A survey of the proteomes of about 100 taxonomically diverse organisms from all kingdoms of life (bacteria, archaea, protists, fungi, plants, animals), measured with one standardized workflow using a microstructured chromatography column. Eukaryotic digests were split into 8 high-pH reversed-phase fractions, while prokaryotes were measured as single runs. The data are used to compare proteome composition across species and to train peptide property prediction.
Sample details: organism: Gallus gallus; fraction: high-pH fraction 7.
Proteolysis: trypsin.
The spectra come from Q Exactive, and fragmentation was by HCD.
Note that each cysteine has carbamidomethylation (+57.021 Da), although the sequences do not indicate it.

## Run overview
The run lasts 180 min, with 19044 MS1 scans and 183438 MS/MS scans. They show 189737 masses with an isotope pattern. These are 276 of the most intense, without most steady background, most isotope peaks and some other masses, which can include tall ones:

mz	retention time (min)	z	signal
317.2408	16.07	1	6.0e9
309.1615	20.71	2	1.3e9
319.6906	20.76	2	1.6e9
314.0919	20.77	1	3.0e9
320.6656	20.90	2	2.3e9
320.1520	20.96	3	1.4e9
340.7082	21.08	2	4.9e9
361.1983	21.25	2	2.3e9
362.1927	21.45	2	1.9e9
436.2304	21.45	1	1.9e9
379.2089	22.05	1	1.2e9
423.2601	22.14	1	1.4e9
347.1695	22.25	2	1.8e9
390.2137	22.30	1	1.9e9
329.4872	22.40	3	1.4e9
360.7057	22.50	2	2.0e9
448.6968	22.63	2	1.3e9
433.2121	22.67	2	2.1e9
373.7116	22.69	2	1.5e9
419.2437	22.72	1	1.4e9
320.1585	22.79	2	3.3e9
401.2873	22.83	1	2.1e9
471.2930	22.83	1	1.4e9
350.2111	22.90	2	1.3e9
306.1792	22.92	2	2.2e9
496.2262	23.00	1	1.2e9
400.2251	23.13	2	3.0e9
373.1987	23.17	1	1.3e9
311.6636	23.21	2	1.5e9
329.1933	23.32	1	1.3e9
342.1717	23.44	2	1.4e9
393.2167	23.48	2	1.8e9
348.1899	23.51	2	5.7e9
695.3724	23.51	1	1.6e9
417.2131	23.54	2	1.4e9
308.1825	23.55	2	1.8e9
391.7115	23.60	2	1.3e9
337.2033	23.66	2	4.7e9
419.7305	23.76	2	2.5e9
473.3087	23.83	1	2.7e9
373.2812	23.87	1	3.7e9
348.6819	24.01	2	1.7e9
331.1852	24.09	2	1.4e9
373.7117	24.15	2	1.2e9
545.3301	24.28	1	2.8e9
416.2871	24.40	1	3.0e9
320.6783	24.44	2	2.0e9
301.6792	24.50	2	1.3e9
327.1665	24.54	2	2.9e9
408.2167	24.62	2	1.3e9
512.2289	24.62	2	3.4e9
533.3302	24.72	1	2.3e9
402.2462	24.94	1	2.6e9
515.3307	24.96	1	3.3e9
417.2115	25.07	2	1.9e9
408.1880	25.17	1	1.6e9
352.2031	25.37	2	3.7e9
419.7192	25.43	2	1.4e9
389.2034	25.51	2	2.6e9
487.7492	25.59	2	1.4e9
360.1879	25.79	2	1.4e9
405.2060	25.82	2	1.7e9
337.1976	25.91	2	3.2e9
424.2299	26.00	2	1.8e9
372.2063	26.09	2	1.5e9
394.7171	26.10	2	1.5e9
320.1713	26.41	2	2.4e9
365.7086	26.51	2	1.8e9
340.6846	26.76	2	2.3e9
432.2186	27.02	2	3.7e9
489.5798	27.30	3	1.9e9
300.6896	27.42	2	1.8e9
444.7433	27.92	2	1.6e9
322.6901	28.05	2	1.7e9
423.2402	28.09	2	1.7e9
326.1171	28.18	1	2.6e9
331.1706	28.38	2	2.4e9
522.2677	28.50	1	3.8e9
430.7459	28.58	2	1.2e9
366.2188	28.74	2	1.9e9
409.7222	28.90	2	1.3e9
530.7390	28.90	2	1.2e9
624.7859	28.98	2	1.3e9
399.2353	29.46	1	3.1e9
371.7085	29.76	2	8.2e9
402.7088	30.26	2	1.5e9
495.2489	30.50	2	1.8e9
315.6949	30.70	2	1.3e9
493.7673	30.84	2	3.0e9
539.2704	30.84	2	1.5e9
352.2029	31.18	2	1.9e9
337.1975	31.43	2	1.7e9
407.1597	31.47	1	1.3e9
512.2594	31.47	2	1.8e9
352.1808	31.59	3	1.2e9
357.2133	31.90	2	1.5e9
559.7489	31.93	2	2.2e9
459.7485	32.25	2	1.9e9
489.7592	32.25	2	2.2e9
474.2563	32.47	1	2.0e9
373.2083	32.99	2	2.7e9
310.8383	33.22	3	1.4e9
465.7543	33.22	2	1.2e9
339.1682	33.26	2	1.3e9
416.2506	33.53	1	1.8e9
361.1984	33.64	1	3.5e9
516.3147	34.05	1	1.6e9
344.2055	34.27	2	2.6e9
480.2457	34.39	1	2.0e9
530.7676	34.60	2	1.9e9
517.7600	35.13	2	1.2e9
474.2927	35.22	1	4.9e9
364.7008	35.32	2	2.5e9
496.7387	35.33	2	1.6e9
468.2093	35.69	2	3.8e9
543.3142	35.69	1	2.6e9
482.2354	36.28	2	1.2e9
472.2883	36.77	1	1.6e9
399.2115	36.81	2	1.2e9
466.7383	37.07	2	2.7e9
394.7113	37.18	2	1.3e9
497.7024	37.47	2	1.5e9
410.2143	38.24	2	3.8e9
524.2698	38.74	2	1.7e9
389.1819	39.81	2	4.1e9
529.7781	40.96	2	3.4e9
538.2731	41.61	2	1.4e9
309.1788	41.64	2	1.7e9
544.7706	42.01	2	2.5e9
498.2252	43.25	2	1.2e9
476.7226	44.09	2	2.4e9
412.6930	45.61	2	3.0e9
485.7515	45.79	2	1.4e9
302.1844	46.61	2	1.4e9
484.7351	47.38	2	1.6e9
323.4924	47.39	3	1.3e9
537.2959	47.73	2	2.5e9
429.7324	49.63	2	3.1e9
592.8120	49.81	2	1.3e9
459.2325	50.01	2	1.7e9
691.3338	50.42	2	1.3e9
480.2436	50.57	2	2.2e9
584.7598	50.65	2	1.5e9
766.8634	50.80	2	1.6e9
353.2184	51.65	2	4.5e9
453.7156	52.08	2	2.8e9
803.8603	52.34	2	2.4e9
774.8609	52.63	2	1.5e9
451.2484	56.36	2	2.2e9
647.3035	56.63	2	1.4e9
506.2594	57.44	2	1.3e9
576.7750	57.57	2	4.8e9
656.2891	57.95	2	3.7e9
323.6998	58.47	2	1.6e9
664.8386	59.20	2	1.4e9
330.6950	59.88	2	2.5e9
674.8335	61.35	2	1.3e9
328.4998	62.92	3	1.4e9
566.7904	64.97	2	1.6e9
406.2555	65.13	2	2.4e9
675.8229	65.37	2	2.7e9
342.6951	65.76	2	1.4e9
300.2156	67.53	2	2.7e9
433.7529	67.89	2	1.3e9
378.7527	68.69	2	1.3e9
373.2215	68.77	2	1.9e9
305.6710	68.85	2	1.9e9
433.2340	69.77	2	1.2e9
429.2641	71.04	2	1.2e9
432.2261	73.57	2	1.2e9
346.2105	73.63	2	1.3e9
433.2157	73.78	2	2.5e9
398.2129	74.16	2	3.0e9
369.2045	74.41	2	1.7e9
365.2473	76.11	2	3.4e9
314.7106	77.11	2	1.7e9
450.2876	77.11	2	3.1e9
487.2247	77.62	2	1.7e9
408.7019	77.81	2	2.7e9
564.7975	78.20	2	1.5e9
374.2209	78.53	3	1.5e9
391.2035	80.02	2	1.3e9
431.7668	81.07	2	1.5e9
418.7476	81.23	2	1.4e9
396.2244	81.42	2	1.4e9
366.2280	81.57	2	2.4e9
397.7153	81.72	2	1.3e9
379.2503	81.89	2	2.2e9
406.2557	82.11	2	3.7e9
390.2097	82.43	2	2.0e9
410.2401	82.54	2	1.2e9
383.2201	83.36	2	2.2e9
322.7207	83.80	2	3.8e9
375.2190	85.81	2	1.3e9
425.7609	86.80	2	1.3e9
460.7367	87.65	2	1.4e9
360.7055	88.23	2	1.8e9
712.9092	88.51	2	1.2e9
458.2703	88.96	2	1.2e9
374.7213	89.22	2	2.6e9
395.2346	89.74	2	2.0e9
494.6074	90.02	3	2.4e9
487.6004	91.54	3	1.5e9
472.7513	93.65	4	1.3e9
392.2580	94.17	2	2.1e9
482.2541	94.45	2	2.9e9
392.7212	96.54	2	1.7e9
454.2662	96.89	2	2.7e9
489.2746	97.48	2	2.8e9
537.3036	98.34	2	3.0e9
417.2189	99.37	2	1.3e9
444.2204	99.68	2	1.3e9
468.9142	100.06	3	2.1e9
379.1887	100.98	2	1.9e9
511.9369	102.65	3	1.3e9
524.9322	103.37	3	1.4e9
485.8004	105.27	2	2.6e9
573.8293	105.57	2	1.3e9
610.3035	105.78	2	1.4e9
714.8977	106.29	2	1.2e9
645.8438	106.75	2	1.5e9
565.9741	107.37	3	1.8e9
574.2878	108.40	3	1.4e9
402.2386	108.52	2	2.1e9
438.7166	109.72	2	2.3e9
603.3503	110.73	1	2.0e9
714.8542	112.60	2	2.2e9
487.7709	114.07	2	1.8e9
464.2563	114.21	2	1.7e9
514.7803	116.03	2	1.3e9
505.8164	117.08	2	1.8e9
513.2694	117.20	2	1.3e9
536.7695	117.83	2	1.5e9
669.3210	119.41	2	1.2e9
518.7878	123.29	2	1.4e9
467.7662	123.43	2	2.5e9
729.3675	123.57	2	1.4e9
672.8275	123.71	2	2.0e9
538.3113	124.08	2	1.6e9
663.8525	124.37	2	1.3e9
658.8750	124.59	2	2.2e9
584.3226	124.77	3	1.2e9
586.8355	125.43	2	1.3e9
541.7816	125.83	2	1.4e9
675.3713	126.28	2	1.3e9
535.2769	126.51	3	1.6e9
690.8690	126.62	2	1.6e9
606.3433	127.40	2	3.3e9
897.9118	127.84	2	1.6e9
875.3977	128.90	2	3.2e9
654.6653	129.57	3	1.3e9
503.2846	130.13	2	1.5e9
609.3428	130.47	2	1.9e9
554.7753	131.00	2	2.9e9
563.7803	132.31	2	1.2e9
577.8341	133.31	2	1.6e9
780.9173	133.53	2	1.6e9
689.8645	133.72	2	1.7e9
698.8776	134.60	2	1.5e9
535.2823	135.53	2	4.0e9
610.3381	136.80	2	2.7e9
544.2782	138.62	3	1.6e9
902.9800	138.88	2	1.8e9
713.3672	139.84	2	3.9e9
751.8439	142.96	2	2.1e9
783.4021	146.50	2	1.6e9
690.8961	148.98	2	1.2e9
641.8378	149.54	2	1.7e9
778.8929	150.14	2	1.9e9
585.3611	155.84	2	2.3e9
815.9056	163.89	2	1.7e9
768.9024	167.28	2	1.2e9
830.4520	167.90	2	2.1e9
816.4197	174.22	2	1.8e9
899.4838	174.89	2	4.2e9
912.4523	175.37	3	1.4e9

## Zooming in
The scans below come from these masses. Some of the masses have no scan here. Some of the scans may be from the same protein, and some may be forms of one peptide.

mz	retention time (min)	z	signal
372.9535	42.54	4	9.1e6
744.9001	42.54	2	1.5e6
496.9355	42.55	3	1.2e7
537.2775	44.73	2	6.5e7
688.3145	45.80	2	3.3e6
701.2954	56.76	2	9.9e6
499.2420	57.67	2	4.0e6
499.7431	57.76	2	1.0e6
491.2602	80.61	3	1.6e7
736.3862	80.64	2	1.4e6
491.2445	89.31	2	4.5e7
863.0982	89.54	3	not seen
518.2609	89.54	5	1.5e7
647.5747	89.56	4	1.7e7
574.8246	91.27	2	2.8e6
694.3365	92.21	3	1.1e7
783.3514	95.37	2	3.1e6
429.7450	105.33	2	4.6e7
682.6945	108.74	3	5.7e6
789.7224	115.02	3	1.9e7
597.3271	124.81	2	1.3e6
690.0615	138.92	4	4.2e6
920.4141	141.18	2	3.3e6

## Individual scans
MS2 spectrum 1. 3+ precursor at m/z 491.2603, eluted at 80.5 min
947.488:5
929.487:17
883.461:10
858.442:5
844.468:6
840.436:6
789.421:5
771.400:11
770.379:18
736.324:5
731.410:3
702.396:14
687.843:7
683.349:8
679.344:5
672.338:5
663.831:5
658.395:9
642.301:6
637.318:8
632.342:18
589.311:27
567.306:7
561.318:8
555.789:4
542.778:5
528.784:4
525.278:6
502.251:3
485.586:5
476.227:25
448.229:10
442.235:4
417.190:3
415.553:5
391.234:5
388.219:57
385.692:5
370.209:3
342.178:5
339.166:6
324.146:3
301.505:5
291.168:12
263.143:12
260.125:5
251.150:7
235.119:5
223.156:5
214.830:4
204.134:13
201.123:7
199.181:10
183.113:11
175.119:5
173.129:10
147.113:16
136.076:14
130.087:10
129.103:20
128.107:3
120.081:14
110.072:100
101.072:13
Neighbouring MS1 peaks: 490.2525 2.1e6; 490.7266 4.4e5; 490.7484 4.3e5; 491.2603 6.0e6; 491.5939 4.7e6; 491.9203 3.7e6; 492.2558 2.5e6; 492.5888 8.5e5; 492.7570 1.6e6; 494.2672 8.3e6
Annotated peaks:
- imm. Q, 101.072
- imm. H, 110.072
- y1-H2O, 129.103
- y1-NH3, 130.087
- y1, 147.113
- internal-LS-CO, 173.129
- a2, 183.113
- internal-LS, 201.123
- y2, 204.134
- internal-HI-CO, 223.156
- internal-HP, 235.119
- internal-HI, 251.150
- y5(2+), 263.143
- y3, 291.168
- b3, 339.166
- y7(2+), 342.178
- y4-H2O, 370.209
- y8(2+), 385.692
- y4, 388.219
- y9(2+), 442.235
- a4, 448.229
- b4, 476.227
- p-NH3(3+), 485.586
- y5, 525.278
- b10(2+), 542.778
- a5, 561.318
- y11(2+), 567.306
- b5, 589.311
- y7, 683.349
- b6, 702.396
- y8, 770.379
- b7, 789.421
- b8-H2O, 858.442
- y9, 883.461
- b9-H2O, 929.487
- b9, 947.488
Possible peptides:
1. [Gln->pyro-Glu]-QVQHILSSAHPSGK, probability 99%

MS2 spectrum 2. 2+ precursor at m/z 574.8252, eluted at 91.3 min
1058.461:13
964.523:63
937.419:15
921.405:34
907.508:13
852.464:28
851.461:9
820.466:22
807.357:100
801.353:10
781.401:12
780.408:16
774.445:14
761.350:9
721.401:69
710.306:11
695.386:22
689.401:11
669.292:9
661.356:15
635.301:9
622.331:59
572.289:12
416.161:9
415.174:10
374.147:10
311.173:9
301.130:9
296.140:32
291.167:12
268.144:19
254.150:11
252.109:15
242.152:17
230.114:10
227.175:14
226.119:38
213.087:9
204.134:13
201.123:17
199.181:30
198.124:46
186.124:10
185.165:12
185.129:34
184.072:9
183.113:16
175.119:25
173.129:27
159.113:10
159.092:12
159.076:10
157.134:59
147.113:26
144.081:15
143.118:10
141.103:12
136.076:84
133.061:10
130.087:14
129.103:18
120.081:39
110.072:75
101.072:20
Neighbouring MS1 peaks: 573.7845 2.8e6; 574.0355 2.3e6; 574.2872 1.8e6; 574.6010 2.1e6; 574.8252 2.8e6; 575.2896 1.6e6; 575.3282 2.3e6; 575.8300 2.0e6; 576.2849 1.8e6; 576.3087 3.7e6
Annotated peaks:
- imm. Q, 101.072
- imm. Y, 136.076
- a2, 157.134
- y1, 175.119
- b2, 185.129
- b3, 242.152
- b4-H2O, 311.173
- y5, 622.331
- y6, 721.401
- y7, 820.466
- y8, 907.508
- y9, 964.523
Possible peptides:
1. ALGSVVGYQVR, probability 99%

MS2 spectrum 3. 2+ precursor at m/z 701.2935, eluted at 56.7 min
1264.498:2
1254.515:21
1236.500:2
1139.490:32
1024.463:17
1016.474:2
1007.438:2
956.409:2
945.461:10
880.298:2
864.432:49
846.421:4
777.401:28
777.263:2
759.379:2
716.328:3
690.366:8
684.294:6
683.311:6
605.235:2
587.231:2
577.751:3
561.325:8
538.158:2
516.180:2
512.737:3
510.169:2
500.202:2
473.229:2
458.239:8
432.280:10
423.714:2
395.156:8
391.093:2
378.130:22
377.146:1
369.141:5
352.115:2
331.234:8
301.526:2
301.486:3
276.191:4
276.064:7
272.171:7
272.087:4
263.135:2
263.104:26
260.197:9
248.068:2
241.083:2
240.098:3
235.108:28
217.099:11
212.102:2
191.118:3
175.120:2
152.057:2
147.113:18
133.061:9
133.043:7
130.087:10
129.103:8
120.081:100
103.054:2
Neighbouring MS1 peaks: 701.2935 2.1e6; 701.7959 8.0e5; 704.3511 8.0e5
Annotated peaks:
- imm. F, 120.081
- y1-H2O, 129.103
- y1-NH3, 130.087
- imm. C(cam), 133.043
- y1, 147.113
- a2, 235.108
- internal-CS, 248.068
- y2, 260.197
- b2, 263.104
- internal-DC, 276.064
- y3, 331.234
- b3, 378.130
- internal-DDC, 391.093
- y8-H2O(2+), 423.714
- y4, 432.280
- a4, 510.169
- y9(2+), 512.737
- b4, 538.158
- y5, 561.325
- y6, 690.366
- y7, 777.401
- y8-H2O, 846.421
- y8, 864.432
- y9-NH3, 1007.438
- y9, 1024.463
- y10, 1139.490
- y11-H2O, 1236.500
- y11, 1254.515
Possible peptides:
1. FDDCSSEETAIK, probability 99%

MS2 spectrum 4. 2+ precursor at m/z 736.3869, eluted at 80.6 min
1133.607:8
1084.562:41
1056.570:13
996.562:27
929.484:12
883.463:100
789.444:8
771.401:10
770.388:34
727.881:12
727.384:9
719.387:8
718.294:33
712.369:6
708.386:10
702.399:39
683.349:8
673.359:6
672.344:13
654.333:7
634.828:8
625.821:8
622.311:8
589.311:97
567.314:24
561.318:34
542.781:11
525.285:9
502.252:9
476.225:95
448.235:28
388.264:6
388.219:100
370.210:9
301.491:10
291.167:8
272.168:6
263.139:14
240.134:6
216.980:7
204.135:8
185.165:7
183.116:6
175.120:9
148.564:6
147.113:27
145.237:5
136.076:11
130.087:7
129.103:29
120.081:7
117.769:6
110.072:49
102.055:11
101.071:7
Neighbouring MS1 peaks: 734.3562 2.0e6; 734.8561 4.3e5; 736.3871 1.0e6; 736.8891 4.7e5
Same neutral mass as scan 1, at another charge and at about the same time. The peaks in common include scan 1's y2, y3, y4, y5, y7, y8, y9 and y11(2+).
Annotated peaks:
- imm. Q, 101.071
- imm. H, 110.072
- y1-H2O, 129.103
- y1-NH3, 130.087
- y1, 147.113
- a2, 183.116
- y2, 204.135
- y3, 291.167
- y4-H2O, 370.210
- y4, 388.219
- a4, 448.235
- b4, 476.225
- y5, 525.285
- b10(2+), 542.781
- a5, 561.318
- y11(2+), 567.314
- b5, 589.311
- b12-H2O(2+), 625.821
- b12(2+), 634.828
- b13-H2O(2+), 654.333
- y7, 683.349
- b6, 702.399
- p-H2O(2+), 727.384
- p-NH3(2+), 727.881
- y8, 770.388
- y9, 883.463
- b9-H2O, 929.484
- y10, 996.562
- b10, 1084.562
- y11, 1133.607
Possible peptides:
1. [Gln->pyro-Glu]-QVQHILSSAHPSGK, probability 99%

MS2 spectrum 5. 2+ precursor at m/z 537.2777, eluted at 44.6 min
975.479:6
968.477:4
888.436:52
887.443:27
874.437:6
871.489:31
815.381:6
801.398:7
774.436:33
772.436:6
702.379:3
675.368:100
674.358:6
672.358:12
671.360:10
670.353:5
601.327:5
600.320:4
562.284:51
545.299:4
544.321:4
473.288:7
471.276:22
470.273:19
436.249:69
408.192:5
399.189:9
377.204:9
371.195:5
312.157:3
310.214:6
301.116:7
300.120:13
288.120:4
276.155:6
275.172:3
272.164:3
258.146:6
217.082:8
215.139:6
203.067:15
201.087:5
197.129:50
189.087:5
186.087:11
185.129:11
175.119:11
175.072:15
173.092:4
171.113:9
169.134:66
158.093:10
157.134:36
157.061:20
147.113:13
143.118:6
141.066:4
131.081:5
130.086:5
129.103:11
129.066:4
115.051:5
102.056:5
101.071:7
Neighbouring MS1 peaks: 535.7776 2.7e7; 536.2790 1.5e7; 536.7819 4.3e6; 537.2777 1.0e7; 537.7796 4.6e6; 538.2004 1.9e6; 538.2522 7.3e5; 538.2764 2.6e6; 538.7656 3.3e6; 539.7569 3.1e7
Annotated peaks:
- imm. Q, 101.071
- imm. E, 102.056
- y1-H2O, 129.103
- y1-NH3, 130.086
- internal-IG-CO, 143.118
- y1, 147.113
- internal-GQ-CO, 158.093
- internal-PV-CO, 169.134
- internal-IG, 171.113
- a2, 175.072
- internal-GQ, 186.087
- internal-PV, 197.129
- b2, 203.067
- y2-H2O, 258.146
- y2, 276.155
- b3, 300.120
- internal-PVI, 310.214
- internal-DPV, 312.157
- a4, 371.195
- y3, 377.204
- b4, 399.189
- y8(2+), 436.249
- y5, 562.284
- y6, 675.368
- y7, 774.436
- y8, 871.489
Possible peptides:
1. SDPVIGQTEK, probability 99%

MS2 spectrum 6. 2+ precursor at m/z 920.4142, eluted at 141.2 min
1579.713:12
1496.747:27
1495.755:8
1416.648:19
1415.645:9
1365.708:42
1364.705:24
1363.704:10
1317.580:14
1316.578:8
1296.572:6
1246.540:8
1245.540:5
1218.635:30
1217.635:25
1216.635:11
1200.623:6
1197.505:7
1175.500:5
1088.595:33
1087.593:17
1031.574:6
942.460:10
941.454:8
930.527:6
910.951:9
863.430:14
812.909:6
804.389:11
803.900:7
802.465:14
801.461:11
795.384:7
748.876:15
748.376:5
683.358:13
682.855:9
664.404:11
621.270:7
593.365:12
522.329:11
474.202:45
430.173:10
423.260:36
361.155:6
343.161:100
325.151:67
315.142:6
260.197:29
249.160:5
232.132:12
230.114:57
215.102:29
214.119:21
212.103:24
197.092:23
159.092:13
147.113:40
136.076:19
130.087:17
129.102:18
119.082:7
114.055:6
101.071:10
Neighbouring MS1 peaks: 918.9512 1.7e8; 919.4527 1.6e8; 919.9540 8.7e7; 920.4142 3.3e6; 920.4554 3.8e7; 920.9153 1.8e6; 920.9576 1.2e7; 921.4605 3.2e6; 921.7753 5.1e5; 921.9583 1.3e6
Annotated peaks:
- imm. Q, 101.071
- y1-H2O, 129.102
- y1-NH3, 130.087
- y1, 147.113
- imm. W, 159.092
- b2, 315.142
- b3, 430.173
- y9, 1197.505
- y10, 1296.572
Possible peptides:
1. WQDIVCTCDLQSWK as its M+1 isotope, probability 55%
2. NVFSDDGTTTPDNTDLK, probability 5%
3. another sequence or form, probability 40%
Different peptides fit this precursor.

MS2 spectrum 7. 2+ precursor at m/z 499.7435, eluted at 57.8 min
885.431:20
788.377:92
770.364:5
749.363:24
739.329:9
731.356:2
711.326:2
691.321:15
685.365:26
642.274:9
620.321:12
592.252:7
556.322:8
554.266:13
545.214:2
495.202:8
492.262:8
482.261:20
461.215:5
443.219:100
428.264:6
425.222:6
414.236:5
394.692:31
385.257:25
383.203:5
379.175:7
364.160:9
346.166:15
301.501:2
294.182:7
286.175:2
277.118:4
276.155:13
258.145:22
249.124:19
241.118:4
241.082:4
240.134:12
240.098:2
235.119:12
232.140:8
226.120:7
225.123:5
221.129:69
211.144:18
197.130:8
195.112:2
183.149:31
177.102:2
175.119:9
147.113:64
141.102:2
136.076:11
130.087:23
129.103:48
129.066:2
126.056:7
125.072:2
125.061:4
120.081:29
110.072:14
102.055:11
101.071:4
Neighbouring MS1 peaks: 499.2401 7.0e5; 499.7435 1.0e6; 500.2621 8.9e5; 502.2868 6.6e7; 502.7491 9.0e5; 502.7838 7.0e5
Annotated peaks:
- imm. Q, 101.071
- imm. E, 102.055
- imm. F, 120.081
- y1, 175.119
- a2, 221.129
- y2, 232.140
- b2, 249.124
- y3, 379.175
- y4-CH4SO, 428.264
- y4, 492.262
- y5-CH4SO, 556.322
- y5, 620.321
- y6-CH4SO, 685.365
- y6-H2O, 731.356
- y6, 749.363
Possible peptides:
1. TFEQLM[Oxidation]GR as its M+1 isotope, probability 95%

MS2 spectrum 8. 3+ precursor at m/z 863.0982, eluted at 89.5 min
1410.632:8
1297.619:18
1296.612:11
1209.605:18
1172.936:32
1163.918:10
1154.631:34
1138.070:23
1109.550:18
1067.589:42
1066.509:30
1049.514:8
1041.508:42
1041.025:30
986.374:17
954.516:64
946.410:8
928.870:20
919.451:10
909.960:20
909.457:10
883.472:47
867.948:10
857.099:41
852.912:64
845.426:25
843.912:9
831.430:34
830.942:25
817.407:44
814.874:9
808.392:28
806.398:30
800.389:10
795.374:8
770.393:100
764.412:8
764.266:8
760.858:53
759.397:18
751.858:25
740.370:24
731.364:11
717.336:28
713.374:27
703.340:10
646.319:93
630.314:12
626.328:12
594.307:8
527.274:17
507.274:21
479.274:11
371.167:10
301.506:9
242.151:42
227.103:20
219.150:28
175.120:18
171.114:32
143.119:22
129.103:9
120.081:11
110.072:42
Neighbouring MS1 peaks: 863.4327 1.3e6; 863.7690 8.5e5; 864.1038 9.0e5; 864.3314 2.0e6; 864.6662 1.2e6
Annotated peaks:
- imm. H, 110.072
- a2, 143.119
- b2, 171.114
- y1, 175.120
- b3, 242.151
- a6, 479.274
- b6, 507.274
- y5, 527.274
- b7, 594.307
- y6, 626.328
- y7, 713.374
- b15(2+), 717.336
- b16-H2O(2+), 751.858
- b16(2+), 760.858
- y8, 770.393
- y25(3+), 806.398
- b17-H2O(2+), 808.392
- b17(2+), 817.407
- b18-H2O(2+), 843.912
- b18(2+), 852.912
- p-H2O(3+), 857.099
- y18(2+), 867.948
- y9, 883.472
- b19(2+), 909.457
- b19(2+) iso1, 909.960
- y10, 954.516
- y21(2+), 1041.025
- b11-H2O, 1049.514
- y11, 1067.589
- y22(2+), 1109.550
- y23(2+), 1138.070
- y12, 1154.631
- b14, 1296.612
Possible peptides:
1. AVAAGHSCVTIGGDHSLALGSVSGHAR, probability 99%

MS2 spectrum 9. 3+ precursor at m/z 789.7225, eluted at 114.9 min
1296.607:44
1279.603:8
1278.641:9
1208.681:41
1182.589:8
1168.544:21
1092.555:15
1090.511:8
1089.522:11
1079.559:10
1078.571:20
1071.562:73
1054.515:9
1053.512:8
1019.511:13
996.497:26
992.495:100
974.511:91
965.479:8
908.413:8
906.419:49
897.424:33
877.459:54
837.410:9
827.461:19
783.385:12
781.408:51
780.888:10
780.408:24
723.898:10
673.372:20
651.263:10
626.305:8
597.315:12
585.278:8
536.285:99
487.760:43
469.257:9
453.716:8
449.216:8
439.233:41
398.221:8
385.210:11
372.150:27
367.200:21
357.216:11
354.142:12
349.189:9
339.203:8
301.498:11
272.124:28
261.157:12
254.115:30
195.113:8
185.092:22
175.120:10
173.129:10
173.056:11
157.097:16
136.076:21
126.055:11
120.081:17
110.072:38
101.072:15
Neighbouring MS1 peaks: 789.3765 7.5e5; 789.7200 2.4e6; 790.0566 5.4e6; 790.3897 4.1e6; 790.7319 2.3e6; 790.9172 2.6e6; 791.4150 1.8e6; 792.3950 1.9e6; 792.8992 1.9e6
Annotated peaks:
- imm. Q, 101.072
- imm. H, 110.072
- imm. F, 120.081
- imm. Y, 136.076
- internal-VG, 157.097
- internal-GD, 173.056
- y1, 175.120
- internal-PP, 195.113
- b2, 261.157
- internal-VGD, 272.124
- b3, 398.221
- y3, 439.233
- b8(2+), 449.216
- b4, 469.257
- y8(2+), 487.760
- y4, 536.285
- b5, 597.315
- y6, 780.408
- b7, 783.385
- y7, 877.459
- b8, 897.424
- y8, 974.511
- b9, 996.497
- b10, 1053.512
- b10 iso1, 1054.515
- y9, 1071.562
- b11, 1168.544
- y10-NH3, 1182.589
- b12, 1296.607
Possible peptides:
1. LFHAQGENVGDQPPPPFPYTR, probability 99%

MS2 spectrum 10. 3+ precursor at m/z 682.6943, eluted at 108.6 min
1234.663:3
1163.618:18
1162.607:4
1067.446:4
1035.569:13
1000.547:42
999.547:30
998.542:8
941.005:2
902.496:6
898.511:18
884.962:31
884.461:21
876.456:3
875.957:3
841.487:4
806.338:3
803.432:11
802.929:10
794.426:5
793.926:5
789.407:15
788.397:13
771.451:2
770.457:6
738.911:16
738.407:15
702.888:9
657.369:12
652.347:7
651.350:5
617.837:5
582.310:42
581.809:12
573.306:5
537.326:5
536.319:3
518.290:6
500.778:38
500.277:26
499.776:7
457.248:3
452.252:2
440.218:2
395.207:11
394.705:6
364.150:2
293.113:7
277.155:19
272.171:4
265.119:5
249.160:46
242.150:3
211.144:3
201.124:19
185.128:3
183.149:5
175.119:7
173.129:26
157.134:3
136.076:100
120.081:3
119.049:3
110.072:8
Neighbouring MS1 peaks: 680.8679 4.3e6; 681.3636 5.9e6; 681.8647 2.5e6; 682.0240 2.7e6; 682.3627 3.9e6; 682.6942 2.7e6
Annotated peaks:
- imm. H, 110.072
- imm. Y, 136.076
- internal-LA-CO, 157.134
- internal-VT-CO, 173.129
- y1, 175.119
- internal-LA, 185.128
- internal-VT, 201.124
- internal-AGL, 242.150
- a2, 249.160
- internal-YE-CO, 265.119
- y2, 272.171
- b2, 277.155
- internal-YE, 293.113
- internal-YEA, 364.150
- b3, 440.218
- y10(2+), 518.290
- y11-H2O(2+), 573.306
- y12(2+), 617.837
- y6, 657.369
- y14(2+), 702.888
- y15(2+), 738.407
- y15(2+) iso1, 738.911
- y7, 770.457
- y16-H2O(2+), 793.926
- y16-H2O(2+) iso1, 794.426
- y16(2+), 802.929
- y16(2+) iso1, 803.432
- y8, 841.487
- y17(2+), 884.461
- y17(2+) iso1, 884.962
- y9, 898.511
- y18(2+), 941.005
- y10, 1035.569
- y11, 1163.618
- y12, 1234.663
Possible peptides:
1. YLYEAGLAQHGAIGVTQPR as its M+2 isotope, probability 99%

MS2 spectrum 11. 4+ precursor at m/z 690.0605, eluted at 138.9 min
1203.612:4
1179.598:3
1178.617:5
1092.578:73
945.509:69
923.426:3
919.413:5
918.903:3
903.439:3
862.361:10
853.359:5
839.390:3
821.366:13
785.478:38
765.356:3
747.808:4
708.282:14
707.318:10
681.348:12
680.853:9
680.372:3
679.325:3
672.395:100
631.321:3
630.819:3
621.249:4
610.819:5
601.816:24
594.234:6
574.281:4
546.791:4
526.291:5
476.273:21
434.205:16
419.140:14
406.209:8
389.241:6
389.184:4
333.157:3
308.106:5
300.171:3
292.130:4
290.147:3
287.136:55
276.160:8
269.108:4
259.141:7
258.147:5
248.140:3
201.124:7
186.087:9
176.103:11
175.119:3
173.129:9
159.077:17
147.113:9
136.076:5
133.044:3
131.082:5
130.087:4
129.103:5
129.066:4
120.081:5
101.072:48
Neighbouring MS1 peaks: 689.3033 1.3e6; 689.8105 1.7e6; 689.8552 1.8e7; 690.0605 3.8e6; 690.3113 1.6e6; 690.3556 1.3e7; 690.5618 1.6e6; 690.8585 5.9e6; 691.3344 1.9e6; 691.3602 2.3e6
Annotated peaks:
- imm. Q, 101.072
- imm. C(cam), 133.044
- y1, 175.119
- b2, 269.108
- y2, 290.147
- y5, 621.249
- y6, 708.282
- b13(2+), 747.808
- y7, 821.366
- b15-H2O(2+), 853.359
- b15(2+), 862.361
- b16(2+), 918.903
- p(3+), 919.413
Possible peptides:
1. MHCSGMAWHPEVATQLVLSSEDDR as its M+1 isotope, probability 90%

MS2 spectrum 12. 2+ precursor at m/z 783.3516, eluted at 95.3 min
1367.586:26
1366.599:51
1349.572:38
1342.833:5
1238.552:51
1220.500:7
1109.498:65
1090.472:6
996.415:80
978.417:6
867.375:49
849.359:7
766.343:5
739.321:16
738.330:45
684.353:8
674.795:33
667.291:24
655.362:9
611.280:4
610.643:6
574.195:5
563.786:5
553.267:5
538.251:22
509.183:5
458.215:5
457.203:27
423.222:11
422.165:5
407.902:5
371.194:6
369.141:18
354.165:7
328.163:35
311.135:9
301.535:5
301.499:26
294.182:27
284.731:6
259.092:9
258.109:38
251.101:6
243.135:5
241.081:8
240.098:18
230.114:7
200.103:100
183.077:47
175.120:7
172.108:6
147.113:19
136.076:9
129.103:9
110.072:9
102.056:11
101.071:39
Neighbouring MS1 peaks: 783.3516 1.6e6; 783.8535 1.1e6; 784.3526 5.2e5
Annotated peaks:
- imm. Q, 101.071
- imm. E, 102.056
- y1-H2O, 129.103
- y1, 147.113
- a2, 172.108
- b2-NH3, 183.077
- b2, 200.103
- internal-QE-CO, 230.114
- internal-QE-H2O, 240.098
- internal-EE-H2O, 241.081
- internal-EL, 243.135
- internal-QE, 258.109
- internal-EE, 259.092
- y2, 294.182
- b3-NH3, 311.135
- b3, 328.163
- internal-QEL, 371.194
- y3, 423.222
- b4, 457.203
- y4, 538.251
- b5-NH3, 553.267
- y5, 667.291
- y11-H2O(2+), 674.795
- y6, 738.330
- y12-NH3(2+), 739.321
- y7-H2O, 849.359
- y7, 867.375
- y8, 996.415
- y9, 1109.498
- y10, 1238.552
- y11-NH3, 1349.572
- y11, 1366.599
Possible peptides:
1. AQQELEEAEDEFK, probability 99%

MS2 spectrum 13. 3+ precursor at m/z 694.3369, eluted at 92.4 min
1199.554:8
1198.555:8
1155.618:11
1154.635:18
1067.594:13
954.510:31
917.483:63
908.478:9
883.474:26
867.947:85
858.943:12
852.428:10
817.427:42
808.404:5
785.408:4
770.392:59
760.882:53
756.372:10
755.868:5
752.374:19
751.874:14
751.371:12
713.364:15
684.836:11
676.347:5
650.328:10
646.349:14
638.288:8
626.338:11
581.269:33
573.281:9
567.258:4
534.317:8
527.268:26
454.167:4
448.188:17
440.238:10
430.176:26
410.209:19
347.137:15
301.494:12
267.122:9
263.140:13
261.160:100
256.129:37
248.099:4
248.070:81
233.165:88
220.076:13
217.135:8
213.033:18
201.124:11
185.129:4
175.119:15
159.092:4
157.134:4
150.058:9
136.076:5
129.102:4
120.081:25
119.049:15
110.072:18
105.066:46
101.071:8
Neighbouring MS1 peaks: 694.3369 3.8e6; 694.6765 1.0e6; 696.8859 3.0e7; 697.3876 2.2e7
Compared with scan 8, the neutral mass is about 506.28 Da lighter. Shared peaks include scan 8's y6, y7, y8, y9, y10, y11, y12 and y18(2+).
Annotated peaks:
- imm. H, 110.072
- internal-LA-CO, 157.134
- y1, 175.119
- internal-LA, 185.129
- internal-VT, 201.124
- a2, 220.076
- b2, 248.070
- b3, 347.137
- b4-H2O, 430.176
- y4, 440.238
- b4, 448.188
- y5, 527.268
- y6, 626.338
- y13(2+), 646.349
- b14(2+), 684.836
- y7, 713.364
- y16-H2O(2+), 751.874
- y8-H2O, 752.374
- y16(2+), 760.882
- y8, 770.392
- y17(2+), 817.427
- y18-H2O(2+), 858.943
- y18(2+), 867.947
- y9, 883.474
- y19-H2O(2+), 908.478
- y19(2+), 917.483
- y10, 954.510
- y11, 1067.594
- y12, 1154.635
- b12, 1198.555
- b12 iso1, 1199.554
Possible peptides:
1. SCVTIGGDHSLALGSVSGHAR, probability 90%

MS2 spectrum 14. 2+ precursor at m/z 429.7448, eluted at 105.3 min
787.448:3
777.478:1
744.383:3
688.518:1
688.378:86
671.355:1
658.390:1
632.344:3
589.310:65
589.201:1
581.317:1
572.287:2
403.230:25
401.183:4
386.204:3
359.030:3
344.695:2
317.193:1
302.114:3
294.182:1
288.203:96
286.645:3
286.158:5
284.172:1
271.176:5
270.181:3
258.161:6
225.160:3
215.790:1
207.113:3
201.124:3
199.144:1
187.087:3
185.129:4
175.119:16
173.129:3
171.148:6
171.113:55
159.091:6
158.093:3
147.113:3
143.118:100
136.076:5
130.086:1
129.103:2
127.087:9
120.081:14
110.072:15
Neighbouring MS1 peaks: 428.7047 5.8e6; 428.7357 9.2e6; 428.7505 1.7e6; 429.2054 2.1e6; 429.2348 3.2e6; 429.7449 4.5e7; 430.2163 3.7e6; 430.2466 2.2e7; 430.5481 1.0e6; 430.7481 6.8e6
Annotated peaks:
- a2, 143.118
- y1-NH3, 158.093
- imm. W, 159.091
- b2, 171.113
- internal-VV-CO, 171.148
- y1, 175.119
- internal-VV, 199.144
- internal-VW-CO, 258.161
- b3, 270.181
- y2-NH3, 271.176
- internal-VW, 286.158
- y4-NH3(2+), 286.645
- y2, 288.203
- internal-WD, 302.114
- y5(2+), 344.695
- y3-NH3, 386.204
- internal-VWD, 401.183
- y3, 403.230
- y4-NH3, 572.287
- y4, 589.310
- y5-NH3, 671.355
- y5, 688.378
- y6, 787.448
Possible peptides:
1. AVVWDLR, probability 99%

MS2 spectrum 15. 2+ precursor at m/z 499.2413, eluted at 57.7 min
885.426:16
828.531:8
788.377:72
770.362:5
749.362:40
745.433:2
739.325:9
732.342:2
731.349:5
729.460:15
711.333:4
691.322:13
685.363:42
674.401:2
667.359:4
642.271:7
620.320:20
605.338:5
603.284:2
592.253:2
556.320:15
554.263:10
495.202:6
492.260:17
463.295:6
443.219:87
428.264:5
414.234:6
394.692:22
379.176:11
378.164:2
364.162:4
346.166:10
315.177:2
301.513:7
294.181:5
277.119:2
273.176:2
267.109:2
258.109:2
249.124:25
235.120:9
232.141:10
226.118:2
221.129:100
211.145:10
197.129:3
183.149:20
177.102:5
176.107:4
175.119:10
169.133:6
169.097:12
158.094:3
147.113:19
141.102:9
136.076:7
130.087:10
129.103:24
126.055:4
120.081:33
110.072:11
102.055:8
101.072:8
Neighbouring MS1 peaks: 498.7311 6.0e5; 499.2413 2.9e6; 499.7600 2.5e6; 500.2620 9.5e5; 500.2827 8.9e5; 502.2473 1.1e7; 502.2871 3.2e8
Annotated peaks:
- imm. Q, 101.072
- imm. E, 102.055
- imm. F, 120.081
- y1-NH3, 158.094
- y1, 175.119
- a2, 221.129
- y2, 232.141
- b2, 249.124
- y3-CH4SO, 315.177
- b3, 378.164
- y3, 379.176
- y4-CH4SO, 428.264
- y4, 492.260
- y5-CH4SO, 556.320
- y5, 620.320
- y6-CH4SO, 685.363
- y6-H2O, 731.349
- y6-NH3, 732.342
- y6, 749.362
Possible peptides:
1. TFEQLM[Oxidation]GR, probability 99%
Probably co-isolated: IPPHEMFK (2+), giving y1 147.113, b2 211.145, y2 294.181, y4 554.263, y5 691.322, y6 788.377, y7 885.426

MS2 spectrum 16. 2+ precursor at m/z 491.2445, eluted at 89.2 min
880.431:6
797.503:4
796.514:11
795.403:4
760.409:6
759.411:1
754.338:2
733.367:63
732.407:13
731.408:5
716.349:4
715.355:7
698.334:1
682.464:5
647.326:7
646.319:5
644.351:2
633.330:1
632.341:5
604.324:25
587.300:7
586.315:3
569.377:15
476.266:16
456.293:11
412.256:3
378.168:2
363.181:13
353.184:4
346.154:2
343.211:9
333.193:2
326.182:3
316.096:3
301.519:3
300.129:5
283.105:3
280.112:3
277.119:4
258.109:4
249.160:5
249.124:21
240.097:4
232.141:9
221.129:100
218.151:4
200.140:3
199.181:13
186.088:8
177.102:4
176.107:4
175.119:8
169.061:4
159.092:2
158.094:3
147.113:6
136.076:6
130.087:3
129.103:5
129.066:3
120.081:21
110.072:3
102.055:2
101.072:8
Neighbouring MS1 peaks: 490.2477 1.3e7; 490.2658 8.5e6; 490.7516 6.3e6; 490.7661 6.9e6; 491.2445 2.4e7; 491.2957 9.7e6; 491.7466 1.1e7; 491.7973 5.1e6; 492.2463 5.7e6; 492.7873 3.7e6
Against scan 15, this peptide measures about 15.99 Da lighter. The peaks in common include that scan's b2, b3, y1 and y2. Moved by the same mass: scan 15's y3 to 363.181, y4 to 476.266, y5 to 604.324, y6 to 733.367.
Annotated peaks:
- imm. Q, 101.072
- imm. E, 102.055
- imm. F, 120.081
- y1-NH3, 158.094
- y1, 175.119
- a2, 221.129
- y2, 232.141
- internal-EQ-H2O, 240.097
- b2, 249.124
- internal-EQ, 258.109
- internal-FE, 277.119
- y3-NH3, 346.154
- y3, 363.181
- b3, 378.168
- y4, 476.266
- y5-NH3, 587.300
- y5, 604.324
- y6-H2O, 715.355
- y6, 733.367
- y7, 880.431
Possible peptides:
1. TFEQLMGR, probability 99%
Probably co-isolated: GQNLLLPAR (2+), giving b2 186.088, b3 300.129, y3 343.211, y4 456.293, y5 569.377, y6 682.464

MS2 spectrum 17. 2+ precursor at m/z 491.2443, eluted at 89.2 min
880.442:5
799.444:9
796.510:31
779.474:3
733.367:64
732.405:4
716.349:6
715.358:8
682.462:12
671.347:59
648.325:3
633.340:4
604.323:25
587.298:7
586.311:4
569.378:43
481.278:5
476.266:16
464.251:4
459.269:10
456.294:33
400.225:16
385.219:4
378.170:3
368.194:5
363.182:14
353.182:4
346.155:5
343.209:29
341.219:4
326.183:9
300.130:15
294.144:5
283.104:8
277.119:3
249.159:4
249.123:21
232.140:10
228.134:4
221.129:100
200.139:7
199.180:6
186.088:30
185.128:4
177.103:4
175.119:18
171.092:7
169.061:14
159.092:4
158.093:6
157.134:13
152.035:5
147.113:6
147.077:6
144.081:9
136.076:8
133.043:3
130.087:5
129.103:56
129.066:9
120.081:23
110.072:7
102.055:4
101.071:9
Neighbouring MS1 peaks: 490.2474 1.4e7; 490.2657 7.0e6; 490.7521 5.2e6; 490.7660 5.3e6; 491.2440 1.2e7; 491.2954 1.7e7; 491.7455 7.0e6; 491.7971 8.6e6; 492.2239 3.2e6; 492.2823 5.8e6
The same precursor as scan 16 and at about the same time. Recurring here: scan 16's b3, y1, y2, y3, y4, y5, y6 and y7.
Annotated peaks:
- imm. Q, 101.071
- imm. E, 102.055
- imm. F, 120.081
- y1-NH3, 158.093
- y1, 175.119
- a2, 221.129
- y2, 232.140
- b2, 249.123
- y3-NH3, 346.155
- y3, 363.182
- b3, 378.170
- y4, 476.266
- y5-NH3, 587.298
- y5, 604.323
- y6-H2O, 715.358
- y6, 733.367
- y7, 880.442
Possible peptides:
1. TFEQLMGR, probability 99%
Probably co-isolated: GQNLLLPAR (2+), giving b2 186.088, b3 300.130, y3 343.209, y4 456.294, y5 569.378, y6 682.462, y7 796.510

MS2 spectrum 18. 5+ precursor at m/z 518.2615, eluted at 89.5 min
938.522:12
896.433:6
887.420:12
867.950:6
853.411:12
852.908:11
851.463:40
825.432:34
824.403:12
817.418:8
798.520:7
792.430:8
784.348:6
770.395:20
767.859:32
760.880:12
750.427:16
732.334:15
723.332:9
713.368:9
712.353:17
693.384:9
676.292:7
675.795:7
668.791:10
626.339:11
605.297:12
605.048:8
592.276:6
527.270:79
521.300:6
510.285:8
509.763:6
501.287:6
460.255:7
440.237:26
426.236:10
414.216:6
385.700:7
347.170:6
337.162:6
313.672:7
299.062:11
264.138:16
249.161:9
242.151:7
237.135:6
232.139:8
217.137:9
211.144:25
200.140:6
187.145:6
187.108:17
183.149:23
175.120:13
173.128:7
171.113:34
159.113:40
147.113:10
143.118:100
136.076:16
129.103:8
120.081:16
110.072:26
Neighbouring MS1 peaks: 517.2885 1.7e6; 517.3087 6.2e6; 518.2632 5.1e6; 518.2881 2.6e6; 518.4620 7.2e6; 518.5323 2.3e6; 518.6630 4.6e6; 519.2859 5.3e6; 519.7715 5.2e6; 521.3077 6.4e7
Same neutral mass as scan 8, at another charge and at about the same time. Recurring here: that scan's b3, b18(2+), y1, y5, y6, y7, y8 and y18(2+).
Annotated peaks:
- imm. H, 110.072
- a2, 143.118
- internal-SV-CO, 159.113
- b2, 171.113
- y1, 175.120
- internal-SV, 187.108
- b3, 242.151
- y5(2+), 264.138
- y6(2+), 313.672
- internal-AAGH, 337.162
- y8(2+), 385.700
- y4, 440.237
- y5, 527.270
- y6, 626.339
- y7, 713.368
- y16(2+), 760.880
- y8, 770.395
- y17(2+), 817.418
- b18(2+), 852.908
- b9, 853.411
- y18(2+), 867.950
Possible peptides:
1. AVAAGHSCVTIGGDHSLALGSVSGHAR, probability 90%

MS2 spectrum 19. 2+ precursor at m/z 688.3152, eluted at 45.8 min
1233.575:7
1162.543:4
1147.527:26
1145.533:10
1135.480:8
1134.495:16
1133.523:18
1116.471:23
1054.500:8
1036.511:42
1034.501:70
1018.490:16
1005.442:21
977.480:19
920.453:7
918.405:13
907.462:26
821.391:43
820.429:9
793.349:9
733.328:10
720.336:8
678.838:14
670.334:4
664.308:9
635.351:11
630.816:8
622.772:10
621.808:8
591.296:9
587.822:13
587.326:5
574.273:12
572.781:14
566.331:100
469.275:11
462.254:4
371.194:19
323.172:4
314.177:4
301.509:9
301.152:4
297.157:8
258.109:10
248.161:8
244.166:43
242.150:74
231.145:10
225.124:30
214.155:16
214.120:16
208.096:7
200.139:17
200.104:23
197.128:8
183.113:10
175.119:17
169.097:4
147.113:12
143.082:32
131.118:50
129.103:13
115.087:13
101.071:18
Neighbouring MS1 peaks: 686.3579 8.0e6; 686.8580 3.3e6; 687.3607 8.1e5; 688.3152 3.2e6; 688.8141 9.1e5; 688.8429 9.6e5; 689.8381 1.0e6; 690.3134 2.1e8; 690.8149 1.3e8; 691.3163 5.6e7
Annotated peaks:
- imm. Q, 101.071
- y1-H2O, 129.103
- y1, 147.113
- internal-AP, 169.097
- a2, 214.155
- b2-NH3, 225.124
- b2, 242.150
- y2, 244.166
- internal-QE, 258.109
- internal-PPGA, 323.172
- b3, 371.194
- y5, 469.275
- y6, 566.331
- y12-H2O(2+), 622.772
- y7-H3PO4, 635.351
- y7, 733.328
- y9-H3PO4, 820.429
- y10-H3PO4, 907.462
- y9, 918.405
- y10, 1005.442
- b11-H3PO4, 1034.501
- y11-H3PO4, 1036.511
- y11-H2O, 1116.471
- y11, 1134.495
Possible peptides:
1. LQESGQS[Phospho]PPGAPK, probability 99%

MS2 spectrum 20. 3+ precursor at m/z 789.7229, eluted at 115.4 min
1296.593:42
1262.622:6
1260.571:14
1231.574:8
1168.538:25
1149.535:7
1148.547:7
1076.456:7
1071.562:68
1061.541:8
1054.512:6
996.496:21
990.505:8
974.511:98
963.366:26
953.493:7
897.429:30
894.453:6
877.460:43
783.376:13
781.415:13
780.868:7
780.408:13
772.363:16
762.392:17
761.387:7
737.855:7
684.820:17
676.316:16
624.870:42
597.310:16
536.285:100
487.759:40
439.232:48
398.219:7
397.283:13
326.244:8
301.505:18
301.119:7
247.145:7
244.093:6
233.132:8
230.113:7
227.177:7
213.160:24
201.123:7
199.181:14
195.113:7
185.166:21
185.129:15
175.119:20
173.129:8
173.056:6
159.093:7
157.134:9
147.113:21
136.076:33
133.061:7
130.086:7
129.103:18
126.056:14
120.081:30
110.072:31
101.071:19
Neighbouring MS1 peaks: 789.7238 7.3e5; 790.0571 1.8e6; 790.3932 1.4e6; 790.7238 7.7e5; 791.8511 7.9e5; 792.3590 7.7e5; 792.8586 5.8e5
Same precursor as scan 9. Recurring here: scan 9's y1, y3, y4, y6, y7, y8, y8(2+) and y9.
Annotated peaks:
- imm. Q, 101.071
- imm. H, 110.072
- imm. F, 120.081
- imm. Y, 136.076
- internal-GD, 173.056
- y1, 175.119
- internal-PP, 195.113
- internal-EN, 244.093
- b3, 398.219
- y3, 439.232
- y8(2+), 487.759
- y4, 536.285
- b5, 597.310
- y6-H2O, 762.392
- y6, 780.408
- y6 iso1, 781.415
- b7, 783.376
- y7, 877.460
- b8, 897.429
- y8, 974.511
- b9, 996.496
- y9, 1071.562
- b11, 1168.538
- b12, 1296.593
Possible peptides:
1. LFHAQGENVGDQPPPPFPYTR, probability 99%

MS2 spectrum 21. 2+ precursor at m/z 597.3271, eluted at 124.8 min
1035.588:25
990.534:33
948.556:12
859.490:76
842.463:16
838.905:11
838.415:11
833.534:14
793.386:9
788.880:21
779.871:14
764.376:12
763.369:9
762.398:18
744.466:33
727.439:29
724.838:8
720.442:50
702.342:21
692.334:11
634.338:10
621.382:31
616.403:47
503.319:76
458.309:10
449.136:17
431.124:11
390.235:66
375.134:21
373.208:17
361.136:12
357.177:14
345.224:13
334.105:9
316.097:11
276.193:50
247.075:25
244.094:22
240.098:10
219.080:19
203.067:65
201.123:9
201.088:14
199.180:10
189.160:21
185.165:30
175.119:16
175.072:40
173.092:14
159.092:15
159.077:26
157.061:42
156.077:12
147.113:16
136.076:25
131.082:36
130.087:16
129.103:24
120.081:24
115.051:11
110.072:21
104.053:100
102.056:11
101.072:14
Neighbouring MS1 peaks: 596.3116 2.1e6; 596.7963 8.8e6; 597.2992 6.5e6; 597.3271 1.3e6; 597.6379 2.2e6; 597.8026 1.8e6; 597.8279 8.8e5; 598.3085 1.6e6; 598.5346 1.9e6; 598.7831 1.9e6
Annotated peaks:
- a2, 131.082
- imm. Y, 136.076
- b2, 159.077
- y1, 175.119
- y3, 345.224
- b4, 361.136
- y4, 458.309
- y5, 621.382
- y6, 720.442
- y7, 833.534
- y8, 948.556
- y9, 1035.588
Possible peptides:
1. SASDIVYIGLR, probability 99%

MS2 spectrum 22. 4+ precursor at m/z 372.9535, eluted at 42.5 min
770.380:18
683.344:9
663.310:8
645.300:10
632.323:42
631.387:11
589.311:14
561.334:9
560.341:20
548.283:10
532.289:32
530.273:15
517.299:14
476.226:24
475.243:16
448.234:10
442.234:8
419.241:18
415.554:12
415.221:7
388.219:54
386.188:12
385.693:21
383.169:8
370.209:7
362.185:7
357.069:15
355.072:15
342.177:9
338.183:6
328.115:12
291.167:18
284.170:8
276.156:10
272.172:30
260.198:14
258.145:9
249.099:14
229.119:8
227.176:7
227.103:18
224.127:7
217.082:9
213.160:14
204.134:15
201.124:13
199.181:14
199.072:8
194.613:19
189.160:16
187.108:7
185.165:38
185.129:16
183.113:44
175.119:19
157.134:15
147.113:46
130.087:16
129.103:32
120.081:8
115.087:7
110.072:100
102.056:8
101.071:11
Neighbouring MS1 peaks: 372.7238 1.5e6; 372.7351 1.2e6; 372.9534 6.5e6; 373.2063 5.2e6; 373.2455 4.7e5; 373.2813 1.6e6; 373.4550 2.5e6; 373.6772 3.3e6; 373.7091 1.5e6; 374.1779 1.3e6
Compared with scan 4, this peptide measures about 17.03 Da heavier. Shared peaks include that scan's y1, y2, y3, y4, y7 and y8.
Annotated peaks:
- a1, 101.071
- imm. H, 110.072
- y1-H2O, 129.103
- y1-NH3, 130.087
- y1, 147.113
- y2-NH3, 187.108
- y4(2+), 194.613
- y2, 204.134
- y3, 291.167
- b3-H2O, 338.183
- y7(2+), 342.177
- y4-H2O, 370.209
- internal-SSAH, 383.169
- y8(2+), 385.693
- y4, 388.219
- y9(2+), 442.234
- b13(3+), 448.234
- b4-H2O, 475.243
- b4-NH3, 476.226
- b5-NH3, 589.311
- y7, 683.344
- y8, 770.380
Possible peptides:
1. QVQHILSSAHPSGK, probability 99%

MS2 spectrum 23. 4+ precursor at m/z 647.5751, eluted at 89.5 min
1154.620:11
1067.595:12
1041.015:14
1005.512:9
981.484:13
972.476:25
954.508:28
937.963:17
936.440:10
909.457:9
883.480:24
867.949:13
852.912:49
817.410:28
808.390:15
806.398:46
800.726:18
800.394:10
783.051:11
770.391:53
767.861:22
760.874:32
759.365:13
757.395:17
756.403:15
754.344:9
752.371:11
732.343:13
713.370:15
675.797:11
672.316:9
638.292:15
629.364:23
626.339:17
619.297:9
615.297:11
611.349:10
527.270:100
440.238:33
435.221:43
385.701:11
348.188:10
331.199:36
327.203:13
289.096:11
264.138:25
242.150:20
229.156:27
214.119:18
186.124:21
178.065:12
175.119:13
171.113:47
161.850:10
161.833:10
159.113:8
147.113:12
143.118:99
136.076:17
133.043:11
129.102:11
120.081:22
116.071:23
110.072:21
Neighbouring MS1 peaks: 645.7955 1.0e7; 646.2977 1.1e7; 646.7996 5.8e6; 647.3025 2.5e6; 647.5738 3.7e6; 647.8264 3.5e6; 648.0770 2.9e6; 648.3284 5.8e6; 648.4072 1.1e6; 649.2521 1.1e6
Same neutral mass as scan 18, at another charge and at about the same time. The peaks in common include scan 18's y4, y5, y5(2+), y6, y7, y8, y8(2+) and y18(2+).
Annotated peaks:
- imm. H, 110.072
- imm. C(cam), 133.043
- a2, 143.118
- b2, 171.113
- y1, 175.119
- b3, 242.150
- y5(2+), 264.138
- y8(2+), 385.701
- y4, 440.238
- y5, 527.270
- y6, 626.339
- y7, 713.370
- y8, 770.391
- y25(3+), 806.398
- b17-H2O(2+), 808.390
- b18(2+), 852.912
- y18(2+), 867.949
- y9, 883.480
- b19(2+), 909.457
- b10-H2O, 936.440
- b20(2+), 937.963
- y10, 954.508
- b21-H2O(2+), 972.476
- b21(2+), 981.484
- y21(2+), 1041.015
- y11, 1067.595
- y12, 1154.620
Possible peptides:
1. AVAAGHSCVTIGGDHSLALGSVSGHAR, probability 99%

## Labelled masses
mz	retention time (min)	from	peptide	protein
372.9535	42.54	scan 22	QVQHILSSAHPSGK	SEC31B
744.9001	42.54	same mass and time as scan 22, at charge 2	QVQHILSSAHPSGK	SEC31B
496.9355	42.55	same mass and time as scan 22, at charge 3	QVQHILSSAHPSGK	SEC31B
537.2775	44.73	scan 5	SDPVIGQTEK	SEC31B
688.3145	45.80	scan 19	LQESGQS[Phospho]PPGAPK	SEC31B
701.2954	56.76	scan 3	FDDCSSEETAIK	DHX40
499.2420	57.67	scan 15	TFEQLM[Oxidation]GR	ARG2
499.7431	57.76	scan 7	TFEQLM[Oxidation]GR as its M+1 isotope	ARG2
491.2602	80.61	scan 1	[Gln->pyro-Glu]-QVQHILSSAHPSGK	SEC31B
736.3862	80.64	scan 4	[Gln->pyro-Glu]-QVQHILSSAHPSGK	SEC31B
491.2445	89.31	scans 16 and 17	TFEQLMGR	ARG2
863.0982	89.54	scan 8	AVAAGHSCVTIGGDHSLALGSVSGHAR	ARG2
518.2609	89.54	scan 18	AVAAGHSCVTIGGDHSLALGSVSGHAR	ARG2
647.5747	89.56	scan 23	AVAAGHSCVTIGGDHSLALGSVSGHAR	ARG2
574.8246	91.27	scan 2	ALGSVVGYQVR	DHX40
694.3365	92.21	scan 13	SCVTIGGDHSLALGSVSGHAR	ARG2
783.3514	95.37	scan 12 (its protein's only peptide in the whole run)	AQQELEEAEDEFK	TOP1MT (rests on one peptide)
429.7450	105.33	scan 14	AVVWDLR	SEC31B
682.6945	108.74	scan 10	YLYEAGLAQHGAIGVTQPR as its M+2 isotope	DHX40
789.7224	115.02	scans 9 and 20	LFHAQGENVGDQPPPPFPYTR	SEC31B
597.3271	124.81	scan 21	SASDIVYIGLR	ARG2
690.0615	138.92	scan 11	MHCSGMAWHPEVATQLVLSSEDDR as its M+1 isotope	SEC31B
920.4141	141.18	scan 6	WQDIVCTCDLQSWK as its M+1 isotope (uncertain)	SEC31B, if the peptide is right

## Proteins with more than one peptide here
- Scans 1, 4, 5, 9, 11, 14, 19, 20 and 22: 6 peptides of Protein transport protein Sec31A (SEC31B, A0A8V0ZFZ7). These scans cover residues 110-119, 178-198, 213-236, 783-803 and 1078-1090 of its 1217 residues. Scan 6 may belong here too.
- Scans 2, 3 and 10: 3 peptides of RNA helicase (DHX40, A0A8V1AJ43). These scans cover residues 42-60 and 78-100 of its 733 residues.
- Scans 7, 8, 13, 15, 16, 17, 18, 21 and 23: 4 peptides of Arginase (ARG2, A0A8V0ZBW4). These scans cover residues 166-192, 249-259 and 294-301 of its 414 residues.